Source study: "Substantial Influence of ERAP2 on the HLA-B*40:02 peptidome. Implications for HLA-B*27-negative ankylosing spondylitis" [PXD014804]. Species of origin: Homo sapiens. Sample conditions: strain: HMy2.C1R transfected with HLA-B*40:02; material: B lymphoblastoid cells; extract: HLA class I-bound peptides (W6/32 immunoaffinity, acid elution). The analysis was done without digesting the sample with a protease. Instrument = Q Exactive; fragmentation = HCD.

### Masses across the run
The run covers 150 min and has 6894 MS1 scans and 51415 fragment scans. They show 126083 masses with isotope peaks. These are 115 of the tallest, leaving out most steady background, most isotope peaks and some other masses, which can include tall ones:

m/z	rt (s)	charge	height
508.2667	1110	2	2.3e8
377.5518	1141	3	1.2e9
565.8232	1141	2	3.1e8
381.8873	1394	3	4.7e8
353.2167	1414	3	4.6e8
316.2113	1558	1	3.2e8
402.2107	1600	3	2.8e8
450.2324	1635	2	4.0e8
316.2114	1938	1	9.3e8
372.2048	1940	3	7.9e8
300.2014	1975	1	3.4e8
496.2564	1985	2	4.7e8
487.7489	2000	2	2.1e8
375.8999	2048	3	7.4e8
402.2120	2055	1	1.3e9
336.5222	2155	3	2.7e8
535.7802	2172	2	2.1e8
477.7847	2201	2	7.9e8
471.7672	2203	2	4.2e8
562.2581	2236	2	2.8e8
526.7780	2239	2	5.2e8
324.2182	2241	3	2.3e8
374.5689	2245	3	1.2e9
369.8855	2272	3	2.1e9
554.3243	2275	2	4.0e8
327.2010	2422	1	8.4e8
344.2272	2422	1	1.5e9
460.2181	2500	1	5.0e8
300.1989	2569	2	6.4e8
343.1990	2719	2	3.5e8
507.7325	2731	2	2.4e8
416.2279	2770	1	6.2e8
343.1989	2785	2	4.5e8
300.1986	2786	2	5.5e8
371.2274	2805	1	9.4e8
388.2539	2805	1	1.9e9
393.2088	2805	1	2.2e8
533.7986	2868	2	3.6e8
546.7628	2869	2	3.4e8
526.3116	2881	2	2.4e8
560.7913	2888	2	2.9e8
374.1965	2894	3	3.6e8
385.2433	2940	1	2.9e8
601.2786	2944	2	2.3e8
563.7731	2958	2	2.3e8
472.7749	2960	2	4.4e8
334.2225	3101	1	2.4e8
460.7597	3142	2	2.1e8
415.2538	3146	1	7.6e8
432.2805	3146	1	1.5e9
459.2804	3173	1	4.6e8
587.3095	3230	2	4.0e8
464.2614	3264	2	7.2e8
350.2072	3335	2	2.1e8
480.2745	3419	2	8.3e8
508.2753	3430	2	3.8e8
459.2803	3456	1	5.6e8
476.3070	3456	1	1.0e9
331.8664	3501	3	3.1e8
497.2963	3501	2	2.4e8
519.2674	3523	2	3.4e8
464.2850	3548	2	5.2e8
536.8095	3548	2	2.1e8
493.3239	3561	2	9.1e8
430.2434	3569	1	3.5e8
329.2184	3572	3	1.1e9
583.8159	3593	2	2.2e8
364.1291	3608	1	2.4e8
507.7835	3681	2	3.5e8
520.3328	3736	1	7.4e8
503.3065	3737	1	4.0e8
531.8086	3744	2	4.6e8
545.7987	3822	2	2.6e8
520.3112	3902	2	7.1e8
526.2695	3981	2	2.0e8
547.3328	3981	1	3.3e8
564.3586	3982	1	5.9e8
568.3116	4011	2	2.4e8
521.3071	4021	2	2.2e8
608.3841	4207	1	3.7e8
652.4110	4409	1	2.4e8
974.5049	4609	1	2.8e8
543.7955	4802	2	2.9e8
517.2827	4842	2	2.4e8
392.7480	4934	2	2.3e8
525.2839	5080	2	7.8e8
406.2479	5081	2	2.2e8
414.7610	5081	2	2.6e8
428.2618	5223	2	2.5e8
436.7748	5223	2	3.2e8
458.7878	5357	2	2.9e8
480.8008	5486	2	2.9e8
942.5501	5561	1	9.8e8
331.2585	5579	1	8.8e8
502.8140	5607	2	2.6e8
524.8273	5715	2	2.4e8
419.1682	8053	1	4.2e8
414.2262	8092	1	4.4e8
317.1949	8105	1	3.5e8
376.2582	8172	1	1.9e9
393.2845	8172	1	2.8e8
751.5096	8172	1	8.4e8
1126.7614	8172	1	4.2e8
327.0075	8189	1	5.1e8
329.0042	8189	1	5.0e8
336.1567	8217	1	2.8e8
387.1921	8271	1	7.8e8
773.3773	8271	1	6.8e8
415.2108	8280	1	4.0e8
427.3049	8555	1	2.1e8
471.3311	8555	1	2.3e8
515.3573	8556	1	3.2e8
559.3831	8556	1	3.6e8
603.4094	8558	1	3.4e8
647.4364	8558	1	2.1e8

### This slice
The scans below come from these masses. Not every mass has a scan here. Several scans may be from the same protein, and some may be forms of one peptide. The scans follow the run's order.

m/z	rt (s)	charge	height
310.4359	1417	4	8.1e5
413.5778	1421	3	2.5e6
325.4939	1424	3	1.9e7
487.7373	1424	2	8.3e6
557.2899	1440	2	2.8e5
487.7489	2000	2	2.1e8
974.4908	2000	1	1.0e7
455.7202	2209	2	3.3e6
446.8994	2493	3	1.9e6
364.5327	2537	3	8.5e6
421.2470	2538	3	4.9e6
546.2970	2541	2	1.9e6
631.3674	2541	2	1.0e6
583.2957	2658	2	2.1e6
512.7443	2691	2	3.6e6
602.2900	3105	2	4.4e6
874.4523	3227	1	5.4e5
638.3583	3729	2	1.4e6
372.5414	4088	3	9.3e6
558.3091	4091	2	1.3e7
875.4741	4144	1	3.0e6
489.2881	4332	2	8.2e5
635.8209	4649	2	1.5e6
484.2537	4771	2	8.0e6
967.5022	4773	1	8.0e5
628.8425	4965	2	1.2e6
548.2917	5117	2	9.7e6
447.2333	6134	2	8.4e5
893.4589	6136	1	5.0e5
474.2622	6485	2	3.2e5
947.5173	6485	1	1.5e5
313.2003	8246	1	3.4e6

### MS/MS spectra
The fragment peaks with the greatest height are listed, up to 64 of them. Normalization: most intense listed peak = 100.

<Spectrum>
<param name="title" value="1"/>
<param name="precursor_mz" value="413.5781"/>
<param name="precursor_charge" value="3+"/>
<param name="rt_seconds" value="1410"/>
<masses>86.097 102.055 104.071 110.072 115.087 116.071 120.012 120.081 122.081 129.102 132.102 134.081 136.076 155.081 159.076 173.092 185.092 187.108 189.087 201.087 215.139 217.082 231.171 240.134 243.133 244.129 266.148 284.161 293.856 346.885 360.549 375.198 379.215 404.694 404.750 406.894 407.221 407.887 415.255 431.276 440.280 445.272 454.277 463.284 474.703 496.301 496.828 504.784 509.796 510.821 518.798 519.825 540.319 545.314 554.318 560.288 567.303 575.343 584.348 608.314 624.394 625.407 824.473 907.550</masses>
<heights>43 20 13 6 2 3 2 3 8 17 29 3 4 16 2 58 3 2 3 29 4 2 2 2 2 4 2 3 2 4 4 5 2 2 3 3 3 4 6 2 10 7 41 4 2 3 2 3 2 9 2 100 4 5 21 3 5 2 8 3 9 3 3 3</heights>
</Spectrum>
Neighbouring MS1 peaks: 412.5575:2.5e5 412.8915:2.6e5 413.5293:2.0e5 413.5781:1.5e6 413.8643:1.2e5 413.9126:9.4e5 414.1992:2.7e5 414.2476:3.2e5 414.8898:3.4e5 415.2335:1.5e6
Interpreted peaks: 132.102 is y1 +L; 231.171 is y2 +V; 415.255 is y4 +PS; 519.825 is y9 2+; 346.885 is y9 3+; 584.348 is y10 2+ +E; 201.087 is b2 +AE; 824.473 is b7; 504.784 is b9 2+ +PS; 554.318 is b10 2+ +V; 510.821 is y9-H2O 2+; 575.343 is y10-H2O 2+; 545.314 is b10-H2O 2+; 173.092 is a2; 185.092 is internal-PS; 187.108 is internal-SV; 266.148 is internal-PSV-H2O; 284.161 is internal-PSV; 496.301 is internal-PRNK; 624.394 is internal-PRNKK; 86.097 is L/I immonium; 102.055 is E immonium
Rank 1: AEPRNKKPSVL [fairly confident, 90%]

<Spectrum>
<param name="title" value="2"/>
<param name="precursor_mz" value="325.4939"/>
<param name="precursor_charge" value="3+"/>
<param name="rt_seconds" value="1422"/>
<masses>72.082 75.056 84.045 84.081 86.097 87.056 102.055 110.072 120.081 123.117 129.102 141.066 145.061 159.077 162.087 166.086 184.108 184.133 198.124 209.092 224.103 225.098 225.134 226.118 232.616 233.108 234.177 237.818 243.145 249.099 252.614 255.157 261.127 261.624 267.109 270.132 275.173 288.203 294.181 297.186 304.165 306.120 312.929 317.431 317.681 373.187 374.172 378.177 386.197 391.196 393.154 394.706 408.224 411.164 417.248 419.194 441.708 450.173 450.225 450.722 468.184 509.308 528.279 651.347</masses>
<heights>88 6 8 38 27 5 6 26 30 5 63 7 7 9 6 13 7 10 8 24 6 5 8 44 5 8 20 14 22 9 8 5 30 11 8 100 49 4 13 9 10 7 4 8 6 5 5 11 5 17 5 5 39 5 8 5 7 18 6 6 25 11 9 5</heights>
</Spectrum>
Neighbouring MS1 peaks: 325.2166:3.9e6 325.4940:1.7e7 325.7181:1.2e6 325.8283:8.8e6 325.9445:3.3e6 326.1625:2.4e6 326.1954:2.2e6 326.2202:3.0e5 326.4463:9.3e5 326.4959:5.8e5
Interpreted peaks: 166.086 is y1 +F; 294.181 is y2 +K; 408.224 is y3 +N; 651.347 is y6 +SGV; 394.706 is y7 2+ +H; 411.164 is b4; 468.184 is b5 +G; 391.196 is y3-NH3; 386.197 is y7-NH3 2+; 450.225 is y8-H2O 2+; 306.120 is b3-H2O; 393.154 is b4-H2O; 450.173 is b5-H2O; 159.077 is a2; 72.082 is V immonium; 84.045 is E-H2O immonium; 84.081 is K-NH3 immonium; 87.056 is N immonium; 102.055 is E immonium; 110.072 is H immonium; 120.081 is F immonium
Rank 1: GEHSGVNKF [confident, 99%]

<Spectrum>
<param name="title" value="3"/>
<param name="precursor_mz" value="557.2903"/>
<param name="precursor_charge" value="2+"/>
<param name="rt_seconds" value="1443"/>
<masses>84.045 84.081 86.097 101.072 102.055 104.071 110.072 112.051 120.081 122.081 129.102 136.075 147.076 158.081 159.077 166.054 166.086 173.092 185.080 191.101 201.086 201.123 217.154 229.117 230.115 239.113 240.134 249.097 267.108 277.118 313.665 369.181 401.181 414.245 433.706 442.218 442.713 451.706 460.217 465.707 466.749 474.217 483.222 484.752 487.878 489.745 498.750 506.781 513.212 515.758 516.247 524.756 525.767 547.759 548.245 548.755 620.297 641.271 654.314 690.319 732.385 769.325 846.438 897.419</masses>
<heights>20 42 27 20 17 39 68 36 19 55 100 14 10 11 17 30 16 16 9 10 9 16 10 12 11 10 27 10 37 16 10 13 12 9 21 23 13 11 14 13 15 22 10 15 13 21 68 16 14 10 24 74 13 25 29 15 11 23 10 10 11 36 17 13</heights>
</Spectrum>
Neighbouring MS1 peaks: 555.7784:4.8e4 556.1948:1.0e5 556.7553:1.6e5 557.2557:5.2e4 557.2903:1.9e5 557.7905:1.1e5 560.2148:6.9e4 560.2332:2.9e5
Interpreted peaks: 217.154 is y2 +VV; 267.108 is b2 +HE; 513.212 is b4 +M(ox)V; 641.271 is b5 +Q; 769.325 is b6 +Q; 897.419 is b7 +K; 498.750 is b8 2+ +V; 249.097 is b2-H2O; 489.745 is b8-H2O 2+; 239.113 is a2; 84.045 is E-H2O immonium; 84.081 is K-NH3 immonium; 101.072 is Q immonium; 102.055 is E immonium; 110.072 is H immonium
Rank 1: HEM(ox)VQQKVV [confident, 99%]

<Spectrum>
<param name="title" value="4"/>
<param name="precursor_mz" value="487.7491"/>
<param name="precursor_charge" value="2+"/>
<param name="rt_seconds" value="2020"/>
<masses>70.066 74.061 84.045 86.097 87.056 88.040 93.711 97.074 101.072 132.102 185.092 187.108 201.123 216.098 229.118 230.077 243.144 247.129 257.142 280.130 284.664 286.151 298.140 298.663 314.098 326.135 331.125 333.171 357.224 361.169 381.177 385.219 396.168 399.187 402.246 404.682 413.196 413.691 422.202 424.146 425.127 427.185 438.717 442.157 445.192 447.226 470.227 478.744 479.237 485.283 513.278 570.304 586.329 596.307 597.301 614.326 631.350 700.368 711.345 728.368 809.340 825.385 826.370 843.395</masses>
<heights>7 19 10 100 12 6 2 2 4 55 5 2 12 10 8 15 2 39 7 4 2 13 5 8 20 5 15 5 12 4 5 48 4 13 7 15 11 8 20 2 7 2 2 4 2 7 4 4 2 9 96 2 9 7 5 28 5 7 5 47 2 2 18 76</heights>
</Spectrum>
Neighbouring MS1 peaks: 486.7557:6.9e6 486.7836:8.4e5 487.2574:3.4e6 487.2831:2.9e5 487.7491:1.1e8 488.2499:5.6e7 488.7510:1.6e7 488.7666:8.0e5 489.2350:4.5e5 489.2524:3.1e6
Interpreted peaks: 132.102 is y1 +L; 247.129 is y2 +D; 361.169 is y3 +N; 286.151 is b2 +RE; 385.219 is b3 +V; 513.278 is b4 +Q; 257.142 is b4 2+; 614.326 is b5 +T; 728.368 is b6 +N; 843.395 is b7 +D; 422.202 is b7 2+; 229.118 is y2-H2O; 445.192 is y4-NH3; 597.301 is b5-NH3; 298.663 is b5-H2O 2+; 711.345 is b6-NH3; 825.385 is b7-H2O; 826.370 is b7-NH3; 413.196 is b7-H2O 2+; 413.691 is b7-NH3 2+; 357.224 is a3; 485.283 is a4; 586.329 is a5; 700.368 is a6; 478.744 is p-H2O 2+; 479.237 is p-NH3 2+; 216.098 is internal-TN; 230.077 is internal-ND; 331.125 is internal-TND; 74.061 is T immonium; 84.045 is E-H2O immonium; 86.097 is L/I immonium; 87.056 is N immonium; 88.040 is D immonium; 101.072 is Q immonium
Rank 1: REVQTNDL [confident, 99%]

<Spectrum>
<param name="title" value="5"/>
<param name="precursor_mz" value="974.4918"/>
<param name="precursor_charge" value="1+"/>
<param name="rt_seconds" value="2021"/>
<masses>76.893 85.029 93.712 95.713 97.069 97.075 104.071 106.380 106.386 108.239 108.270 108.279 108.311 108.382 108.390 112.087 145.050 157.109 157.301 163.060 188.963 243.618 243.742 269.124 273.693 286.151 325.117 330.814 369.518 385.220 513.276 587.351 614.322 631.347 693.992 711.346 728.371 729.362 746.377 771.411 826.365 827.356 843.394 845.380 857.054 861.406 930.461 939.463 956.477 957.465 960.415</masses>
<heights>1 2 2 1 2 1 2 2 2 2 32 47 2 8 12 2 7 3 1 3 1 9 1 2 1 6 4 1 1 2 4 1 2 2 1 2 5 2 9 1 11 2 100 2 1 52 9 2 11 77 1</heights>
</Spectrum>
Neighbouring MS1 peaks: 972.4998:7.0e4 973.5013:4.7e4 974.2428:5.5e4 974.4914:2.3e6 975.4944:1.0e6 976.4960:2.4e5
The same neutral mass as scan 4, in a different charge state and at about the same time. Recurring here: scan 4's b2, b3, b4, b5, b6 and b7.
Interpreted peaks: 286.151 is b2 +RE; 385.220 is b3 +V; 513.276 is b4 +Q; 614.322 is b5 +T; 728.371 is b6 +N; 843.394 is b7 +D; 711.346 is b6-NH3; 826.365 is b7-NH3; 956.477 is p-H2O; 957.465 is p-NH3; 112.087 is R-NH3 immonium
Rank 1: REVQTNDL [confident, 98%]

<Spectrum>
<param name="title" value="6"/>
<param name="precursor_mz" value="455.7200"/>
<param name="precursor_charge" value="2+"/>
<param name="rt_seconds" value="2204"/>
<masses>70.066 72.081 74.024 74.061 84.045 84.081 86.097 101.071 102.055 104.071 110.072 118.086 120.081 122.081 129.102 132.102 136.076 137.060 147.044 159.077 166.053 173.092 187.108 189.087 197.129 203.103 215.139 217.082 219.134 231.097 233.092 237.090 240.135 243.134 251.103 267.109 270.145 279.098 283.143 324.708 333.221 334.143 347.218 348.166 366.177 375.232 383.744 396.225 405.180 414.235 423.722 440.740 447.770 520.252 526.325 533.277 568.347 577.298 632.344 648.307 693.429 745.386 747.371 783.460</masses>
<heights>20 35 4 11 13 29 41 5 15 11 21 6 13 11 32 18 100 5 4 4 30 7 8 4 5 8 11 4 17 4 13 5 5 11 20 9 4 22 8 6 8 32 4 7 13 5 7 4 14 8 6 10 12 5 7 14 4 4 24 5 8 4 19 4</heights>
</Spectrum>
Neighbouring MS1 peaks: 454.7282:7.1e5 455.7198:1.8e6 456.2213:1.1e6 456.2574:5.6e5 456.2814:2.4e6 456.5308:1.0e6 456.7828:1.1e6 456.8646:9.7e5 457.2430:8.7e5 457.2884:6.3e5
Interpreted peaks: 166.053 is y1 +M(ox); 237.090 is y2 +A; 334.143 is y3 +P; 405.180 is y4 +A; 533.277 is y5 +K; 632.344 is y6 +V; 747.371 is y7 +D; 279.098 is b2 +YD; 577.298 is b5 +VKA; 745.386 is b7 +PA; 102.055 is y1-CH4SO; 173.092 is y2-CH4SO; 270.145 is y3-CH4SO; 568.347 is y6-CH4SO; 251.103 is a2; 423.722 is p-CH4SO 2+; 240.135 is internal-APA; 414.235 is internal-DVKA; 70.066 is P immonium; 72.081 is V immonium; 84.081 is K-NH3 immonium; 136.076 is Y immonium
Rank 1: YDVKAPAM(ox) [confident, 99%]

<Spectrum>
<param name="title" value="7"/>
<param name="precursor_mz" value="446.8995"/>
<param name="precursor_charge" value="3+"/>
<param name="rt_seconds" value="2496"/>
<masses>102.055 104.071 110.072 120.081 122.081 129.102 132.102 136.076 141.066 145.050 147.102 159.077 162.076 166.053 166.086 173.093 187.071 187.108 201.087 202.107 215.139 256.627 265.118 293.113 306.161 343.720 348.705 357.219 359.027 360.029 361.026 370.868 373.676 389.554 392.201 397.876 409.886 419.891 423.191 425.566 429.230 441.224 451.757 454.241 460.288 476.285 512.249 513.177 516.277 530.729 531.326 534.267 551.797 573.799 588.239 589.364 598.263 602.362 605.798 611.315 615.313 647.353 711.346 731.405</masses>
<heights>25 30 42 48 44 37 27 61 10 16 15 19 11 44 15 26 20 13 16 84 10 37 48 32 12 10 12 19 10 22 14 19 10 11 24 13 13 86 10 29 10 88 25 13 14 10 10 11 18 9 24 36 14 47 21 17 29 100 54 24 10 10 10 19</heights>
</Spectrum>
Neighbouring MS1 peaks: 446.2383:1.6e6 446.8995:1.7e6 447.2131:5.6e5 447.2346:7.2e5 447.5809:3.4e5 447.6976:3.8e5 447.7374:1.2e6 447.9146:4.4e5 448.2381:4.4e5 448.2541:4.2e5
Interpreted peaks: 166.086 is y1 +F; 598.263 is y4 +M(ox)RE; 711.346 is y5 +I; 605.798 is y9 2+; 534.267 is y4-CH4SO; 647.353 is y5-CH4SO; 573.799 is y9-CH4SO 2+; 512.249 is b4-NH3; 256.627 is b4-NH3 2+; 611.315 is b5-NH3; 306.161 is b5-NH3 2+; 425.566 is p-CH4SO 3+; 441.224 is p-NH3 3+; 102.055 is E immonium; 120.081 is F immonium
Rank 1: KERDVIM(ox)REF [fairly confident, 90%]

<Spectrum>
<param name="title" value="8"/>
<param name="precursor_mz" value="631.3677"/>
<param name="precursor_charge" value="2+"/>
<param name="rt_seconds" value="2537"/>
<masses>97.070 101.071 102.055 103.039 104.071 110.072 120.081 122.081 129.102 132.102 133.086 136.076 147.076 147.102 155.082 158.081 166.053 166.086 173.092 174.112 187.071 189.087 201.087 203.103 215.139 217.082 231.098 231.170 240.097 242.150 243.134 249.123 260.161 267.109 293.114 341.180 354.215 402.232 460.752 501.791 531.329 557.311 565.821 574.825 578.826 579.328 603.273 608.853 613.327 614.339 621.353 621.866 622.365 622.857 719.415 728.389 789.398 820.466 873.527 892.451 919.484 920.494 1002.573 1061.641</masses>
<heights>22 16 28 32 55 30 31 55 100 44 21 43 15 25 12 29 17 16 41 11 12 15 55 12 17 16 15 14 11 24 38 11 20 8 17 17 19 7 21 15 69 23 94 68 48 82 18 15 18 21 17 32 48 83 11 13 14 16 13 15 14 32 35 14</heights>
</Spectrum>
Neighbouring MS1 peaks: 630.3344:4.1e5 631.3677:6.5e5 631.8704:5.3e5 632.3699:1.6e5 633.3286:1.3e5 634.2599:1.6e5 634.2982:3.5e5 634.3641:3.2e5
Interpreted peaks: 132.102 is y1 +L; 260.161 is y2 +Q; 820.466 is y6; 1061.641 is y8 +LK; 531.329 is y8 2+; 201.087 is b2 +AE; 873.527 is b7; 1002.573 is b8 +E; 501.791 is b8 2+; 565.821 is b9 2+ +Q; 242.150 is y2-H2O; 243.134 is y2-NH3; 557.311 is b9-NH3 2+; 173.092 is a2; 622.365 is p-H2O 2+; 622.857 is p-NH3 2+; 101.071 is Q immonium; 102.055 is E immonium; 120.081 is F immonium
Rank 1: AELKRKFEQL [confident, 99%]

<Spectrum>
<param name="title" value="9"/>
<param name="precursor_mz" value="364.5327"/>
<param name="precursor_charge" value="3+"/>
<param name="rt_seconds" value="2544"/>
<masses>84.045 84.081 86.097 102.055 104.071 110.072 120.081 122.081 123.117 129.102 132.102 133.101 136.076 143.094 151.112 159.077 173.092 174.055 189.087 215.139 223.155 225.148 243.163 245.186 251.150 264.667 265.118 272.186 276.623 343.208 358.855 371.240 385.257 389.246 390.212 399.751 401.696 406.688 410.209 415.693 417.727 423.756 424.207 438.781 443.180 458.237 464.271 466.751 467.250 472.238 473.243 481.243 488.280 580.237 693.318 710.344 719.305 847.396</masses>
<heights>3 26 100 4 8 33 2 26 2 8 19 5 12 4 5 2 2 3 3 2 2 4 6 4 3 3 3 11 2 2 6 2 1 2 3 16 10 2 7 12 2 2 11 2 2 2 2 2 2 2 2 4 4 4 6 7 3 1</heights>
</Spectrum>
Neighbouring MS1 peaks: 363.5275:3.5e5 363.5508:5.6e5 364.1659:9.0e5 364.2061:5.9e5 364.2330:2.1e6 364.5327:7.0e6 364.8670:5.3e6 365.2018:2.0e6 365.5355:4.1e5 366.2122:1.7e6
Interpreted peaks: 132.102 is y1 +I; 245.186 is y2 +I; 417.727 is y7 2+; 173.092 is b3 2+ +KES; 710.344 is b6 +DHI; 424.207 is b7 2+ +H; 473.243 is y8-H2O 2+; 443.180 is b4-NH3; 580.237 is b5-NH3; 693.318 is b6-NH3; 415.693 is b7-NH3 2+; 472.238 is b8-NH3 2+; 358.855 is p-NH3 3+; 223.155 is internal-HI-CO; 251.150 is internal-HI; 84.045 is E-H2O immonium; 84.081 is K-NH3 immonium; 86.097 is L/I immonium; 102.055 is E immonium; 110.072 is H immonium
Rank 1: KESDHIHII [confident, 99%]

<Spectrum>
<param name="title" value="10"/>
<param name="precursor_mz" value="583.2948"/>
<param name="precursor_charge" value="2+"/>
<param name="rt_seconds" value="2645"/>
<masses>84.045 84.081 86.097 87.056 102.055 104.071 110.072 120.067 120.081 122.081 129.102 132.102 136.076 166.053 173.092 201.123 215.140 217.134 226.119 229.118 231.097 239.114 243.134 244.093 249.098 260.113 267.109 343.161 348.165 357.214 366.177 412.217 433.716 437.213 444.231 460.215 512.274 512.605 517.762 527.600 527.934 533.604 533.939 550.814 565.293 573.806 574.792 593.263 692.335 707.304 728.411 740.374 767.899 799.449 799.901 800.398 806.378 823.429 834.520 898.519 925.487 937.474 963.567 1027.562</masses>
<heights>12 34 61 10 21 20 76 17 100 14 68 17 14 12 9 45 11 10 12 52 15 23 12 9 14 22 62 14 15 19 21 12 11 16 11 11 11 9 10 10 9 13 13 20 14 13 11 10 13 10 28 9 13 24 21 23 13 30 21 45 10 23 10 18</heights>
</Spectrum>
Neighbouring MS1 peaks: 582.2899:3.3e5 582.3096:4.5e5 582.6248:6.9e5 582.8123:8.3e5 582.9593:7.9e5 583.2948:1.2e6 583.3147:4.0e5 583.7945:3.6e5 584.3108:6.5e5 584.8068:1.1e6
Interpreted peaks: 132.102 is y1 +L; 823.429 is y7; 412.217 is y7 2+; 937.474 is y8 +N; 229.118 is b2 +VE; 343.161 is b3 +N; 806.378 is b7; 201.123 is a2; 593.263 is internal-PQTHE; 692.335 is internal-PQTHEV; 84.045 is E-H2O immonium; 86.097 is L/I immonium; 87.056 is N immonium; 102.055 is E immonium; 110.072 is H immonium
Rank 1: VENPQTHEVL [fairly confident, 90%]
Looks chimeric with: HEVAPPRLVM(ox)/2 at m/z 582.81, with 166.053 is y1; 267.109 is b2; 366.177 is b3; 437.213 is b4; 728.411 is y6; 799.449 is y7; 898.519 is y8; 1027.562 is y9

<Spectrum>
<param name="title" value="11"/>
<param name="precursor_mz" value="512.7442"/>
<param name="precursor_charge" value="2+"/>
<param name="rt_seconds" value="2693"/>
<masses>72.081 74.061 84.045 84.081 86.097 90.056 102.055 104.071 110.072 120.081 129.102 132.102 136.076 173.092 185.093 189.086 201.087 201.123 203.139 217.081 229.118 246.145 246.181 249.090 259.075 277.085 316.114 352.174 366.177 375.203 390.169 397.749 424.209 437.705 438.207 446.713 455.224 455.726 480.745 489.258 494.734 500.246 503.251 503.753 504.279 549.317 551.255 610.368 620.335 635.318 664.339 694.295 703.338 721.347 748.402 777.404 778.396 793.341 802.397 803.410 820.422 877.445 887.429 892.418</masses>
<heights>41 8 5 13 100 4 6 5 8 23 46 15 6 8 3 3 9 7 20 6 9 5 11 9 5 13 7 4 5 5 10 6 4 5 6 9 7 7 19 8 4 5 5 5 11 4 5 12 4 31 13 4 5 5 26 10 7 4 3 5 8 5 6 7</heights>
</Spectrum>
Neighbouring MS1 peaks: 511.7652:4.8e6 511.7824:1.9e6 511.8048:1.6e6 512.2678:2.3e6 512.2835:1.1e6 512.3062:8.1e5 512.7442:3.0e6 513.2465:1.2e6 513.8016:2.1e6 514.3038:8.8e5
Interpreted peaks: 504.279 is y4; 635.318 is y5 +M; 748.402 is y6 +I; 877.445 is y7 +E; 277.085 is b2 +M(ox)E; 390.169 is b3 +I; 229.118 is y2-H2O; 259.075 is b2-H2O; 249.090 is a2; 480.745 is p-CH4SO 2+; 72.081 is V immonium; 74.061 is T immonium; 84.045 is E-H2O immonium; 86.097 is L/I immonium; 102.055 is E immonium
Rank 1: M(ox)EIMTREV [confident, 99%]

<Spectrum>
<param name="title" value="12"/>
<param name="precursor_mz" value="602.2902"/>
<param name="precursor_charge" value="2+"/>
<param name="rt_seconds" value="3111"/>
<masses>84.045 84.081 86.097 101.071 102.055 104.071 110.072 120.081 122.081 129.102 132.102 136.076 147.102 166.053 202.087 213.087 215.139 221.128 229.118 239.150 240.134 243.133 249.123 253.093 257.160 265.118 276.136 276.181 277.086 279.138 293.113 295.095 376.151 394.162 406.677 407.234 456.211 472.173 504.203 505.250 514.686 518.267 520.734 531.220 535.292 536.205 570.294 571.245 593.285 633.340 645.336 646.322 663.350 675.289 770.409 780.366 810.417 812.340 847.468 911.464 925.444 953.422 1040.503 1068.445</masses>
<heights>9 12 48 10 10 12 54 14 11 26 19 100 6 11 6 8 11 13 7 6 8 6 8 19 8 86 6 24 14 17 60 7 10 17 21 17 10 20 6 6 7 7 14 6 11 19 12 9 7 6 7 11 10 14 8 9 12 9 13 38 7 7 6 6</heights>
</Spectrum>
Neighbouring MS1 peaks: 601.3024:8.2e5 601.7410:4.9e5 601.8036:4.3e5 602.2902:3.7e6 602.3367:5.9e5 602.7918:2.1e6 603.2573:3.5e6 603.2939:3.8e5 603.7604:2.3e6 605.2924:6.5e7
Interpreted peaks: 132.102 is y1 +L; 279.138 is y2 +M(ox); 407.234 is y3 +K; 535.292 is y4 +Q; 663.350 is y5 +Q; 810.417 is y6 +F; 911.464 is y7 +T; 1040.503 is y8 +E; 293.113 is b2 +YE; 394.162 is b3 +T; 925.444 is b7; 215.139 is y2-CH4SO; 518.267 is y4-NH3; 646.322 is y5-NH3; 847.468 is y7-CH4SO; 376.151 is b3-H2O; 265.118 is a2; 570.294 is p-CH4SO 2+; 593.285 is p-H2O 2+; 221.128 is internal-TF-CO; 249.123 is internal-TF; 257.160 is internal-QK; 276.136 is internal-FQ; 84.045 is E-H2O immonium; 84.081 is K-NH3 immonium; 86.097 is L/I immonium; 101.071 is Q immonium; 102.055 is E immonium; 120.081 is F immonium; 136.076 is Y immonium
Rank 1: YETFQQKM(ox)L [confident, 99%]

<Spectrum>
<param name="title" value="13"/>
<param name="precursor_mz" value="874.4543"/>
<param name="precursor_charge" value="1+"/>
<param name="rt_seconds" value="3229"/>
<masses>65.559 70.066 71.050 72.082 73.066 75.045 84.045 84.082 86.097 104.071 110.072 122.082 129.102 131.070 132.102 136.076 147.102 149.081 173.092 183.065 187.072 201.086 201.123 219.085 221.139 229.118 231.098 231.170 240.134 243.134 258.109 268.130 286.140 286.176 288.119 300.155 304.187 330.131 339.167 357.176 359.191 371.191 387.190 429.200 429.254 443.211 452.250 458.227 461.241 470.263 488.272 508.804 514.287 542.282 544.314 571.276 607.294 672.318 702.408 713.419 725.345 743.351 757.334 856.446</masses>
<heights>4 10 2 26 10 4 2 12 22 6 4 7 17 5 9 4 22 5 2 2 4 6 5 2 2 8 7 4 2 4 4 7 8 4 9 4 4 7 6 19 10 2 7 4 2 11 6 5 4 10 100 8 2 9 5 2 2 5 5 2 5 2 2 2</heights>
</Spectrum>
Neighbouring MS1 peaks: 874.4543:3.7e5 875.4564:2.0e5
Interpreted peaks: 132.102 is y1 +I; 304.187 is y3 +TA; 488.272 is y5 +PS; 231.098 is b2 +TE; 288.119 is b3 +G; 387.190 is b4 +V; 571.276 is b6 +PS; 672.318 is b7 +T; 743.351 is b8 +A; 286.176 is y3-H2O; 470.263 is y5-H2O; 725.345 is b8-H2O; 359.191 is a4; 856.446 is p-H2O; 173.092 is internal-TA; 187.072 is internal-EG; 268.130 is internal-EGV-H2O; 286.140 is internal-EGV; 357.176 is internal-PSTA; 70.066 is P immonium; 72.082 is V immonium; 84.045 is E-H2O immonium; 86.097 is L/I immonium
Rank 1: TEGVPSTAI [confident, 99%]

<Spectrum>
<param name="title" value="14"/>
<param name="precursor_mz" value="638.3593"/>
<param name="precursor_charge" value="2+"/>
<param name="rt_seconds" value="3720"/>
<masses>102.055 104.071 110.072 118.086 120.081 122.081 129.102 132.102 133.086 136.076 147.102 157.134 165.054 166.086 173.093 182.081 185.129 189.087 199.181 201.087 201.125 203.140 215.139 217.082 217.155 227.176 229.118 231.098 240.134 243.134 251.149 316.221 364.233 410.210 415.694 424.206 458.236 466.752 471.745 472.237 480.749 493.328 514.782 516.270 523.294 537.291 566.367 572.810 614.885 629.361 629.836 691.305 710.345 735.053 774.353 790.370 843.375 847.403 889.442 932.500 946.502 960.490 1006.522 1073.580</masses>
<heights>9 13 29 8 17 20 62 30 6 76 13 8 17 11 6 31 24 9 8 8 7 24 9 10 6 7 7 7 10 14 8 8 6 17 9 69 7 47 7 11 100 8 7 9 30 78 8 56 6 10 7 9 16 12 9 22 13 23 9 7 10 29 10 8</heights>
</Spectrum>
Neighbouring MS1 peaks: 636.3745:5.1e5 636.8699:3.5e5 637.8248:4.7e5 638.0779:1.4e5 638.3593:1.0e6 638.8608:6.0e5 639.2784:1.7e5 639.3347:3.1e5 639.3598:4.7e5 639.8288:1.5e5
Relative to scan 9, the neutral mass is about 184.13 Da heavier. The peaks in common include scan 9's b6, b7 2+ and y1.
Interpreted peaks: 132.102 is y1 +L; 203.140 is y2 +A; 316.221 is y3 +I; 566.367 is y5 +HI; 710.345 is b6; 847.403 is b7 +H; 424.206 is b7 2+; 960.490 is b8 +I; 480.749 is b8 2+; 1073.580 is b9 +I; 537.291 is b9 2+; 572.810 is b10 2+ +A; 185.129 is y2-H2O; 240.134 is b2-H2O; 415.694 is b7-NH3 2+; 471.745 is b8-H2O 2+; 472.237 is b8-NH3 2+; 932.500 is a8; 189.087 is internal-ES-CO; 199.181 is internal-II-CO; 217.082 is internal-ES; 227.176 is internal-II; 251.149 is internal-HI; 364.233 is internal-IHI; 102.055 is E immonium; 110.072 is H immonium
Rank 1: KESDHIHIIAL [confident, 99%]

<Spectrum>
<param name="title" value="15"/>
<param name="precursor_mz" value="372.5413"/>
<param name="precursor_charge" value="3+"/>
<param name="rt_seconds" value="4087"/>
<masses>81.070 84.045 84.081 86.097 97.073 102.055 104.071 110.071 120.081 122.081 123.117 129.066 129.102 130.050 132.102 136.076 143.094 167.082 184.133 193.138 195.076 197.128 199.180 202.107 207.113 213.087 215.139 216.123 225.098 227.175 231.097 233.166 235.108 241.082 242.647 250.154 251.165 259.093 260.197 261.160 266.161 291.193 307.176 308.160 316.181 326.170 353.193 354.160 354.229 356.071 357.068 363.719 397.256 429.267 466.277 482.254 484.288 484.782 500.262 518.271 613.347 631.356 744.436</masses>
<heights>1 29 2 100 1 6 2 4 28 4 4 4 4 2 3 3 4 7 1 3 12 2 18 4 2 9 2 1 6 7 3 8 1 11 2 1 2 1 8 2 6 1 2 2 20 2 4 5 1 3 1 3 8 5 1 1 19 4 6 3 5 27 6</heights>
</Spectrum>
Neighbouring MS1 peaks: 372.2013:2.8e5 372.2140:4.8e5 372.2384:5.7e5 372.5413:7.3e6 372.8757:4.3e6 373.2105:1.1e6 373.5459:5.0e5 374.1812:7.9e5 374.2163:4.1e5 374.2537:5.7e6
Interpreted peaks: 132.102 is y1 +L; 260.197 is y2 +K; 397.256 is y3 +H; 484.288 is y4 +S; 242.647 is y4 2+; 631.356 is y5 +F; 316.181 is y5 2+; 744.436 is y6 +L; 429.267 is y7 2+ +L; 259.093 is b2 +EE; 466.277 is y4-H2O; 613.347 is y5-H2O; 307.176 is y5-H2O 2+; 363.719 is y6-H2O 2+; 484.782 is y8-H2O 2+; 241.082 is b2-H2O; 102.055 is a1; 231.097 is a2; 199.180 is internal-LL-CO; 207.113 is internal-FS-CO; 225.098 is internal-SH; 227.175 is internal-LL; 233.166 is internal-LF-CO; 235.108 is internal-FS; 261.160 is internal-LF; 266.161 is internal-HK; 353.193 is internal-SHK; 500.262 is internal-FSHK; 84.045 is E-H2O immonium; 84.081 is K-NH3 immonium; 86.097 is L/I immonium; 110.071 is H immonium; 120.081 is F immonium
Rank 1: EELLFSHKL [confident, 99%]

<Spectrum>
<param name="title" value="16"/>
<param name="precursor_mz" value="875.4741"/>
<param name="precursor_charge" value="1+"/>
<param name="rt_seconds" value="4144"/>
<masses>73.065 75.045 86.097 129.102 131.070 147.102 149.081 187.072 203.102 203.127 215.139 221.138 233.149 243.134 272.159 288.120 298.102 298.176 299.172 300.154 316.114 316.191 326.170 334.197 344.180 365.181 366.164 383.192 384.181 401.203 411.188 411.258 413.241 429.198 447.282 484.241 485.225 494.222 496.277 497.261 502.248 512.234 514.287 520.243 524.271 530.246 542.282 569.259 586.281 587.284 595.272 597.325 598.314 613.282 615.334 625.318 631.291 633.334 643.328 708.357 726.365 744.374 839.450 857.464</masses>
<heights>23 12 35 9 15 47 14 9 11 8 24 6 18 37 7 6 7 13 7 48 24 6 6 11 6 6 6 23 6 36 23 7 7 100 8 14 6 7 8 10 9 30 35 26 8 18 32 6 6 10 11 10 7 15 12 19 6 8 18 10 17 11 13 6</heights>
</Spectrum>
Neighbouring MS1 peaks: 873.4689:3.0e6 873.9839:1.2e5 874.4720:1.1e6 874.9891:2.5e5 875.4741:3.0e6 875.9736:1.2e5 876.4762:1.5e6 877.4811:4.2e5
Interpreted peaks: 233.149 is y2 +TL; 334.197 is y3 +T; 447.282 is y4 +I; 243.134 is b2 +LE; 300.154 is b3 +G; 429.198 is b4 +E; 542.282 is b5 +I; 643.328 is b6 +T; 744.374 is b7 +T; 615.334 is y6-H2O; 411.188 is b4-H2O; 524.271 is b5-H2O; 625.318 is b6-H2O; 726.365 is b7-H2O; 215.139 is a2; 272.159 is a3; 401.203 is a4; 514.287 is a5; 857.464 is p-H2O; 187.072 is internal-EG; 203.102 is internal-TT; 298.102 is internal-EGE-H2O; 316.114 is internal-EGE; 326.170 is internal-EIT-H2O; 344.180 is internal-EIT; 86.097 is L/I immonium
Rank 1: LEGEITTL [confident, 99%]

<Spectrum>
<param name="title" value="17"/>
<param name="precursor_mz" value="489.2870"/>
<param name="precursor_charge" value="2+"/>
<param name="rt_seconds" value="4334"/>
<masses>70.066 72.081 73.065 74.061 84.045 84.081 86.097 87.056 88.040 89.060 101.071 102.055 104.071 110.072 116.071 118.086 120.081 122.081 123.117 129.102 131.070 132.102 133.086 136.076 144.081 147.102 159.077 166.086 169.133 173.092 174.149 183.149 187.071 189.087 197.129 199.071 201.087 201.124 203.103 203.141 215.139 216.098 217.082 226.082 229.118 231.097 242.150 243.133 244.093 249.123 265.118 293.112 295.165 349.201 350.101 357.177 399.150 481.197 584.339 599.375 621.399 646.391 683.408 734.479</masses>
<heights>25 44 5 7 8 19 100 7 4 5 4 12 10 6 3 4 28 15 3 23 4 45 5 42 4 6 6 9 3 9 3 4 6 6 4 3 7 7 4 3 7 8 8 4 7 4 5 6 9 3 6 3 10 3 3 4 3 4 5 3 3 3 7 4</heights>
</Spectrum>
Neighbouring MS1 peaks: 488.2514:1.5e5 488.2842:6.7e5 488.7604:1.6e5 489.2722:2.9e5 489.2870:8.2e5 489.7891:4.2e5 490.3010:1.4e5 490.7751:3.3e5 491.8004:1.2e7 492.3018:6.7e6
Interpreted peaks: 132.102 is y1 +L; 295.165 is y2 +Y; 621.399 is y5 +KVV; 734.479 is y6 +I; 244.093 is b2 +NE; 357.177 is b3 +I; 584.339 is b5 +KV; 683.408 is b6 +V; 226.082 is b2-H2O; 87.056 is a1; 216.098 is a2; 215.139 is internal-EI-CO; 243.133 is internal-EI; 72.081 is V immonium; 84.045 is E-H2O immonium; 84.081 is K-NH3 immonium; 86.097 is L/I immonium; 102.055 is E immonium; 136.076 is Y immonium
Rank 1: NEIKVVYL [tentative, 60%]

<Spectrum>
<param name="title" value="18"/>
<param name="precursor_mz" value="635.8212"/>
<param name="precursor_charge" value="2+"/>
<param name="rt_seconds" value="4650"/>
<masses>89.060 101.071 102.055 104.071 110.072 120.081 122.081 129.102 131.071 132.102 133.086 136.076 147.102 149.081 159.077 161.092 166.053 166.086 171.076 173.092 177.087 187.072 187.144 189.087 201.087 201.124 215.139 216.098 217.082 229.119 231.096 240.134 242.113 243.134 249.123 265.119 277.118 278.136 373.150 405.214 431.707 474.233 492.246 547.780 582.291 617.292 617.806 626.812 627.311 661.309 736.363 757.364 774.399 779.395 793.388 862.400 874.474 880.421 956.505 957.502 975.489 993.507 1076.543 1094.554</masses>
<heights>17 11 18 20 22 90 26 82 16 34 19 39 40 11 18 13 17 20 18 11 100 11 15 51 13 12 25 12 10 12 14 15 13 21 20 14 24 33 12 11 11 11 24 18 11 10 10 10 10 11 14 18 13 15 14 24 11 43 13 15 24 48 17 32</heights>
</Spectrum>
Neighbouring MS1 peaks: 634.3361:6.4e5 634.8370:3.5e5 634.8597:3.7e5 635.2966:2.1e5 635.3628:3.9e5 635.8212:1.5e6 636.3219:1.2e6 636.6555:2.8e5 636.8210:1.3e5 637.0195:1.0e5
Interpreted peaks: 177.087 is y2 +SA; 278.136 is y3 +T; 779.395 is y8; 405.214 is b3 +KEF; 492.246 is b4 +S; 736.363 is b6 +PF; 793.388 is b7 +G; 880.421 is b8 +S; 993.507 is b9 +I; 1094.554 is b10 +T; 547.780 is b10 2+; 159.077 is y2-H2O; 240.134 is b2-H2O; 474.233 is b4-H2O; 431.707 is b8-H2O 2+; 975.489 is b9-H2O; 1076.543 is b10-H2O; 582.291 is b11-H2O 2+; 626.812 is p-H2O 2+; 627.311 is p-NH3 2+; 161.092 is internal-TS-CO; 171.076 is internal-TS-H2O; 187.144 is internal-IT-CO; 189.087 is internal-TS; 201.124 is internal-SI; 215.139 is internal-IT; 249.123 is internal-EF-CO; 277.118 is internal-EF; 102.055 is E immonium; 120.081 is F immonium
Rank 1: KEFSPFGSITSA [confident, 99%]

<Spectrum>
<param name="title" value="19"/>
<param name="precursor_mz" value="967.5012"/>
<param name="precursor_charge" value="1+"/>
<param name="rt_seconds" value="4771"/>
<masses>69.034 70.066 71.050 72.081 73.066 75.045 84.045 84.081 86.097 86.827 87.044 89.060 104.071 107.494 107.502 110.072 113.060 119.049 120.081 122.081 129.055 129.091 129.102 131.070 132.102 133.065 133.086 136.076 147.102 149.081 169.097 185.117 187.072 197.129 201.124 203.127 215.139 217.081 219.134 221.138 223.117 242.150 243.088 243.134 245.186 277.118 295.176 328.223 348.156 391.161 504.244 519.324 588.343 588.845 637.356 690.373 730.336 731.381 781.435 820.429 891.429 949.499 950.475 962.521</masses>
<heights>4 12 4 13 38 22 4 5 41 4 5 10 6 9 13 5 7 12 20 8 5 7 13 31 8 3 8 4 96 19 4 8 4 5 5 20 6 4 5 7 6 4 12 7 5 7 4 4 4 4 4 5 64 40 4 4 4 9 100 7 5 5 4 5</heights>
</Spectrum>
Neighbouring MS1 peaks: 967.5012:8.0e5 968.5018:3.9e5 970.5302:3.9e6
Interpreted peaks: 781.435 is y7; 187.072 is b2 +AD; 391.161 is b4 +FG; 504.244 is b5 +L; 731.381 is b7 +AR; 949.499 is p-H2O; 950.475 is p-NH3; 242.150 is internal-GLA; 86.097 is L/I immonium; 120.081 is F immonium
Rank 1: ADFGLARAF [confident, 98%]

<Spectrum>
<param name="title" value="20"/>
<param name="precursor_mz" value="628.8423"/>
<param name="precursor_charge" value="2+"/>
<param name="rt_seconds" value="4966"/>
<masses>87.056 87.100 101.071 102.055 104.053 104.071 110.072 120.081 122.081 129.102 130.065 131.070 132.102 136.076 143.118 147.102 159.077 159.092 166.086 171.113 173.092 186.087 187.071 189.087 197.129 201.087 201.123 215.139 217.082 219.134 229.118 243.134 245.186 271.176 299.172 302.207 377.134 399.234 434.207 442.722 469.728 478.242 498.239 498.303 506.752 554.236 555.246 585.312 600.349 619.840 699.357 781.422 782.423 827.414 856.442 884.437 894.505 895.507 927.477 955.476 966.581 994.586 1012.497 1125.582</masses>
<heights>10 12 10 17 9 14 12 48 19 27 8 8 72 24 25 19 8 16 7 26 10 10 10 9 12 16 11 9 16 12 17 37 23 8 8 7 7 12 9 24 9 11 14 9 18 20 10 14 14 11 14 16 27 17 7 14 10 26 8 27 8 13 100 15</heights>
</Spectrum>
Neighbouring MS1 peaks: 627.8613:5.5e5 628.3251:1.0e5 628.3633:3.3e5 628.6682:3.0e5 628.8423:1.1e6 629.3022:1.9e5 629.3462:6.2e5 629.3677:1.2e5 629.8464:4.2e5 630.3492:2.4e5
Interpreted peaks: 132.102 is y1 +L; 245.186 is y2 +L; 302.207 is y3 +G; 399.234 is b3 +REL; 585.312 is b4 +W; 699.357 is b5 +N; 827.414 is b6 +Q; 884.437 is b7 +G; 442.722 is b7 2+; 955.476 is b8 +A; 478.242 is b8 2+; 1012.497 is b9 +G; 506.752 is b9 2+; 1125.582 is b10 +L; 434.207 is b7-NH3 2+; 469.728 is b8-NH3 2+; 498.239 is b9-NH3 2+; 856.442 is a7; 927.477 is a8; 619.840 is p-H2O 2+; 186.087 is internal-GAG; 299.172 is internal-GAGL; 87.056 is N immonium; 101.071 is Q immonium; 102.055 is E immonium; 159.092 is W immonium
Rank 1: RELWNQGAGLL [confident, 99%]

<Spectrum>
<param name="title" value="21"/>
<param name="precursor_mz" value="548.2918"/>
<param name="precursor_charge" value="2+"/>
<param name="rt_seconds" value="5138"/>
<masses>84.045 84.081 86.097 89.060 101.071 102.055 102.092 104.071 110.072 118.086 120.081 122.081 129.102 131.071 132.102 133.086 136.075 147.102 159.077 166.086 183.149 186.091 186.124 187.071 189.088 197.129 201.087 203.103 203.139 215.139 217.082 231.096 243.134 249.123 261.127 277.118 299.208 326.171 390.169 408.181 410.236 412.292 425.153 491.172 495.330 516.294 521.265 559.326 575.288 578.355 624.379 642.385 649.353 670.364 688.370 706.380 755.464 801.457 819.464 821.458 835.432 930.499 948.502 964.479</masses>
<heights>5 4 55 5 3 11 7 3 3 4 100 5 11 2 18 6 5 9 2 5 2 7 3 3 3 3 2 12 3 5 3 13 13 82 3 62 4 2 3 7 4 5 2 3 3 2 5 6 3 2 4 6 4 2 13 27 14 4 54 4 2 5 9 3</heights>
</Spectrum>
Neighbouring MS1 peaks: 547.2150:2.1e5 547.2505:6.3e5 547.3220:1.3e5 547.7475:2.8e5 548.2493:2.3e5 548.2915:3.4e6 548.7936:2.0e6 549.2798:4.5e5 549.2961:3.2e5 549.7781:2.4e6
Interpreted peaks: 132.102 is y1 +L; 408.181 is y3 +M(ox)E; 521.265 is y4 +L; 649.353 is y5 +K; 706.380 is y6 +G; 819.464 is y7 +L; 410.236 is y7 2+; 948.502 is y8 +E; 277.118 is b2 +FE; 835.432 is b7; 964.479 is b8 +E; 243.134 is y2-H2O; 390.169 is y3-H2O; 642.385 is y6-CH4SO; 688.370 is y6-H2O; 755.464 is y7-CH4SO; 801.457 is y7-H2O; 930.499 is y8-H2O; 249.123 is a2; 516.294 is p-CH4SO 2+; 186.124 is internal-GK; 261.127 is internal-LM(ox); 299.208 is internal-LGK; 412.292 is internal-LGKL; 84.045 is E-H2O immonium; 84.081 is K-NH3 immonium; 86.097 is L/I immonium; 102.055 is E immonium; 120.081 is F immonium
Rank 1: FELGKLM(ox)EL [confident, 99%]

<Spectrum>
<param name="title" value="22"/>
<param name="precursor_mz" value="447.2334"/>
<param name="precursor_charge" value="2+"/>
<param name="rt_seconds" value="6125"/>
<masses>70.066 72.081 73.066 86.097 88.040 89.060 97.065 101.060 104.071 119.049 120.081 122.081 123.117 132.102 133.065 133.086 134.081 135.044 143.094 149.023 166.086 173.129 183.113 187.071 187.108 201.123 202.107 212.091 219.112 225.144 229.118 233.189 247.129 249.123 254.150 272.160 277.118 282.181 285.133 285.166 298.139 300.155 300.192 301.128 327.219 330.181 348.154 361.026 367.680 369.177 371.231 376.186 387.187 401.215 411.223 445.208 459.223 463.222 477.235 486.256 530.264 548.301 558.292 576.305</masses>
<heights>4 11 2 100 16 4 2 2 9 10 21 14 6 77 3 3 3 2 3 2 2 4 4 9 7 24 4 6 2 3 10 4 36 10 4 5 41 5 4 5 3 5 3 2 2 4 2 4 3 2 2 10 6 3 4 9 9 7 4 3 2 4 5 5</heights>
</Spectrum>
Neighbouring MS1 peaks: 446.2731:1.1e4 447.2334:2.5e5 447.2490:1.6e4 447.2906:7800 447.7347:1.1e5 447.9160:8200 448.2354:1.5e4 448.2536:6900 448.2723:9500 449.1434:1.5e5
Interpreted peaks: 132.102 is y1 +L; 247.129 is y2 +D; 277.118 is b2 +FE; 376.186 is b3 +V; 463.222 is b4 +S; 576.305 is b5 +L; 229.118 is y2-H2O; 300.155 is y3-H2O; 445.208 is b4-H2O; 558.292 is b5-H2O; 249.123 is a2; 173.129 is internal-SL-CO; 183.113 is internal-SL-H2O; 187.071 is internal-AD; 187.108 is internal-VS; 201.123 is internal-SL; 254.150 is internal-SLA-H2O; 272.160 is internal-SLA; 282.181 is internal-VSL-H2O; 300.192 is internal-VSL; 371.231 is internal-VSLA; 387.187 is internal-SLAD; 72.081 is V immonium; 86.097 is L/I immonium; 88.040 is D immonium; 120.081 is F immonium
Rank 1: FEVSLADL [confident, 99%]

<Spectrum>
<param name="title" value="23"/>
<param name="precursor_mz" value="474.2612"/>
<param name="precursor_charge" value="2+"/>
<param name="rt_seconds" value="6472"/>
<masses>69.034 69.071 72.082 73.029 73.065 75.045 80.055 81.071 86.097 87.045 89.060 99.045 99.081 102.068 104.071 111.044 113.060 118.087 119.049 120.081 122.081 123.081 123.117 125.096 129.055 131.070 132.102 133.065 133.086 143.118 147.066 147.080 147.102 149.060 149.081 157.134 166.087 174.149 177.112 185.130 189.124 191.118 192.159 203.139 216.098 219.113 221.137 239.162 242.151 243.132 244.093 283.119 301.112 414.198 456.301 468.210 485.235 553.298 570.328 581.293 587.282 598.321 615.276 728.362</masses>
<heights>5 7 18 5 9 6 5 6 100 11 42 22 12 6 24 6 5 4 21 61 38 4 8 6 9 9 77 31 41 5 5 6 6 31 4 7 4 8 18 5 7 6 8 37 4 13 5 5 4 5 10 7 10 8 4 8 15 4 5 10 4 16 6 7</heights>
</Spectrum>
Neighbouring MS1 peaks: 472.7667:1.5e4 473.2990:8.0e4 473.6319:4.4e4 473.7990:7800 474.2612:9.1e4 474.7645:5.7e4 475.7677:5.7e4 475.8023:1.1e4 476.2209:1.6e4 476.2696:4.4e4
Interpreted peaks: 132.102 is y1 +L; 203.139 is y2 +A; 244.093 is b2 +NE; 301.112 is b3 +G; 414.198 is b4 +I; 485.235 is b5 +A; 598.321 is b6 +I; 185.130 is y2-H2O; 468.210 is b5-NH3; 581.293 is b6-NH3; 728.362 is b7-NH3; 216.098 is a2; 570.328 is a6; 191.118 is internal-FA-CO; 219.113 is internal-FA; 242.151 is internal-GIA; 86.097 is L/I immonium; 120.081 is F immonium
Rank 1: NEGIAIFAL [fairly confident, 90%]

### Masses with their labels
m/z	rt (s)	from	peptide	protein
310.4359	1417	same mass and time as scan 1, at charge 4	AEPRNKKPSVL	SNX14
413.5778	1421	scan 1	AEPRNKKPSVL	SNX14
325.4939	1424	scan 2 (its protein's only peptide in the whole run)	GEHSGVNKF	DENND2A (rests on one peptide)
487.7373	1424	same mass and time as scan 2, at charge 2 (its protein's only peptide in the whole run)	GEHSGVNKF	DENND2A (rests on one peptide)
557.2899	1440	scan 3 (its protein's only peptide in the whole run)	HEM(ox)VQQKVV	PIK3R4 (rests on one peptide)
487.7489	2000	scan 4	REVQTNDL	RPS3A
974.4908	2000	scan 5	REVQTNDL	RPS3A
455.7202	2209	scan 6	YDVKAPAM(ox)	RPS3A
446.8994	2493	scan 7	KERDVIM(ox)REF	EIF4A1 (or a close relative)
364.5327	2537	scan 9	KESDHIHII	OTUB1
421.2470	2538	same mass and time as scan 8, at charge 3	AELKRKFEQL	PABPC4
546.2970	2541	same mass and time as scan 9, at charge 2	KESDHIHII	OTUB1
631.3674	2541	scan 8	AELKRKFEQL	PABPC4
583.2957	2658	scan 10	VENPQTHEVL	GMPPA
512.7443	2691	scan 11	M(ox)EIMTREV	RPS3A
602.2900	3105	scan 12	YETFQQKM(ox)L	TERF2
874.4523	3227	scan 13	TEGVPSTAI	CDK2
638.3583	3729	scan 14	KESDHIHIIAL	OTUB1
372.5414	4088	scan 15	EELLFSHKL	WASHC2A (or a close relative)
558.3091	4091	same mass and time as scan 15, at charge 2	EELLFSHKL	WASHC2A (or a close relative)
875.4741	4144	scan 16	LEGEITTL	BST2
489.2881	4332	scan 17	NEIKVVYL (uncertain)	RPL12, if the peptide is right
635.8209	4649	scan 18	KEFSPFGSITSA	PABPC4
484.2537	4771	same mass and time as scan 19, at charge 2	ADFGLARAF	CDK2 (or a close relative)
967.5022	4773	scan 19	ADFGLARAF	CDK2 (or a close relative)
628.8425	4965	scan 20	RELWNQGAGLL	STT3B
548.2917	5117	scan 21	FELGKLM(ox)EL	RPS3A
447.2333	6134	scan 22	FEVSLADL	RPS3A
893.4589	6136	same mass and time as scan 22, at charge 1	FEVSLADL	RPS3A
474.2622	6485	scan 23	NEGIAIFAL	STT3B
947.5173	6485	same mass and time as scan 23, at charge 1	NEGIAIFAL	STT3B
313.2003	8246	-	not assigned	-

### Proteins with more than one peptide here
- Scans 4, 5, 6, 11, 21 and 22: 5 peptides of Small ribosomal subunit protein eS1 (RPS3A, P61247). These scans cover residues 31-38, 67-74, 169-181 and 223-231 of its 264 residues.
- Scans 8 and 18: 2 peptides of Polyadenylate-binding protein 4 (PABPC4, Q13310). These scans cover residues 274-283 and 312-323 of its 644 residues.
- Scans 9 and 14: 2 peptides of Ubiquitin thioesterase OTUB1 (OTUB1, Q96FW1). These scans cover residues 213-223 of its 271 residues.
- Scans 13 and 19: 2 peptides of Cyclin-dependent kinase 2 (CDK2, P24941). These scans cover residues 41-49 and 144-152 of its 298 residues. 1 of the peptides could also come from a close relative.
- Scans 20 and 23: 2 peptides of Dolichyl-diphosphooligosaccharide--protein glycosyltransferase subunit STT3B (STT3B, Q8TCJ2). These scans cover residues 190-200 and 222-230 of its 826 residues.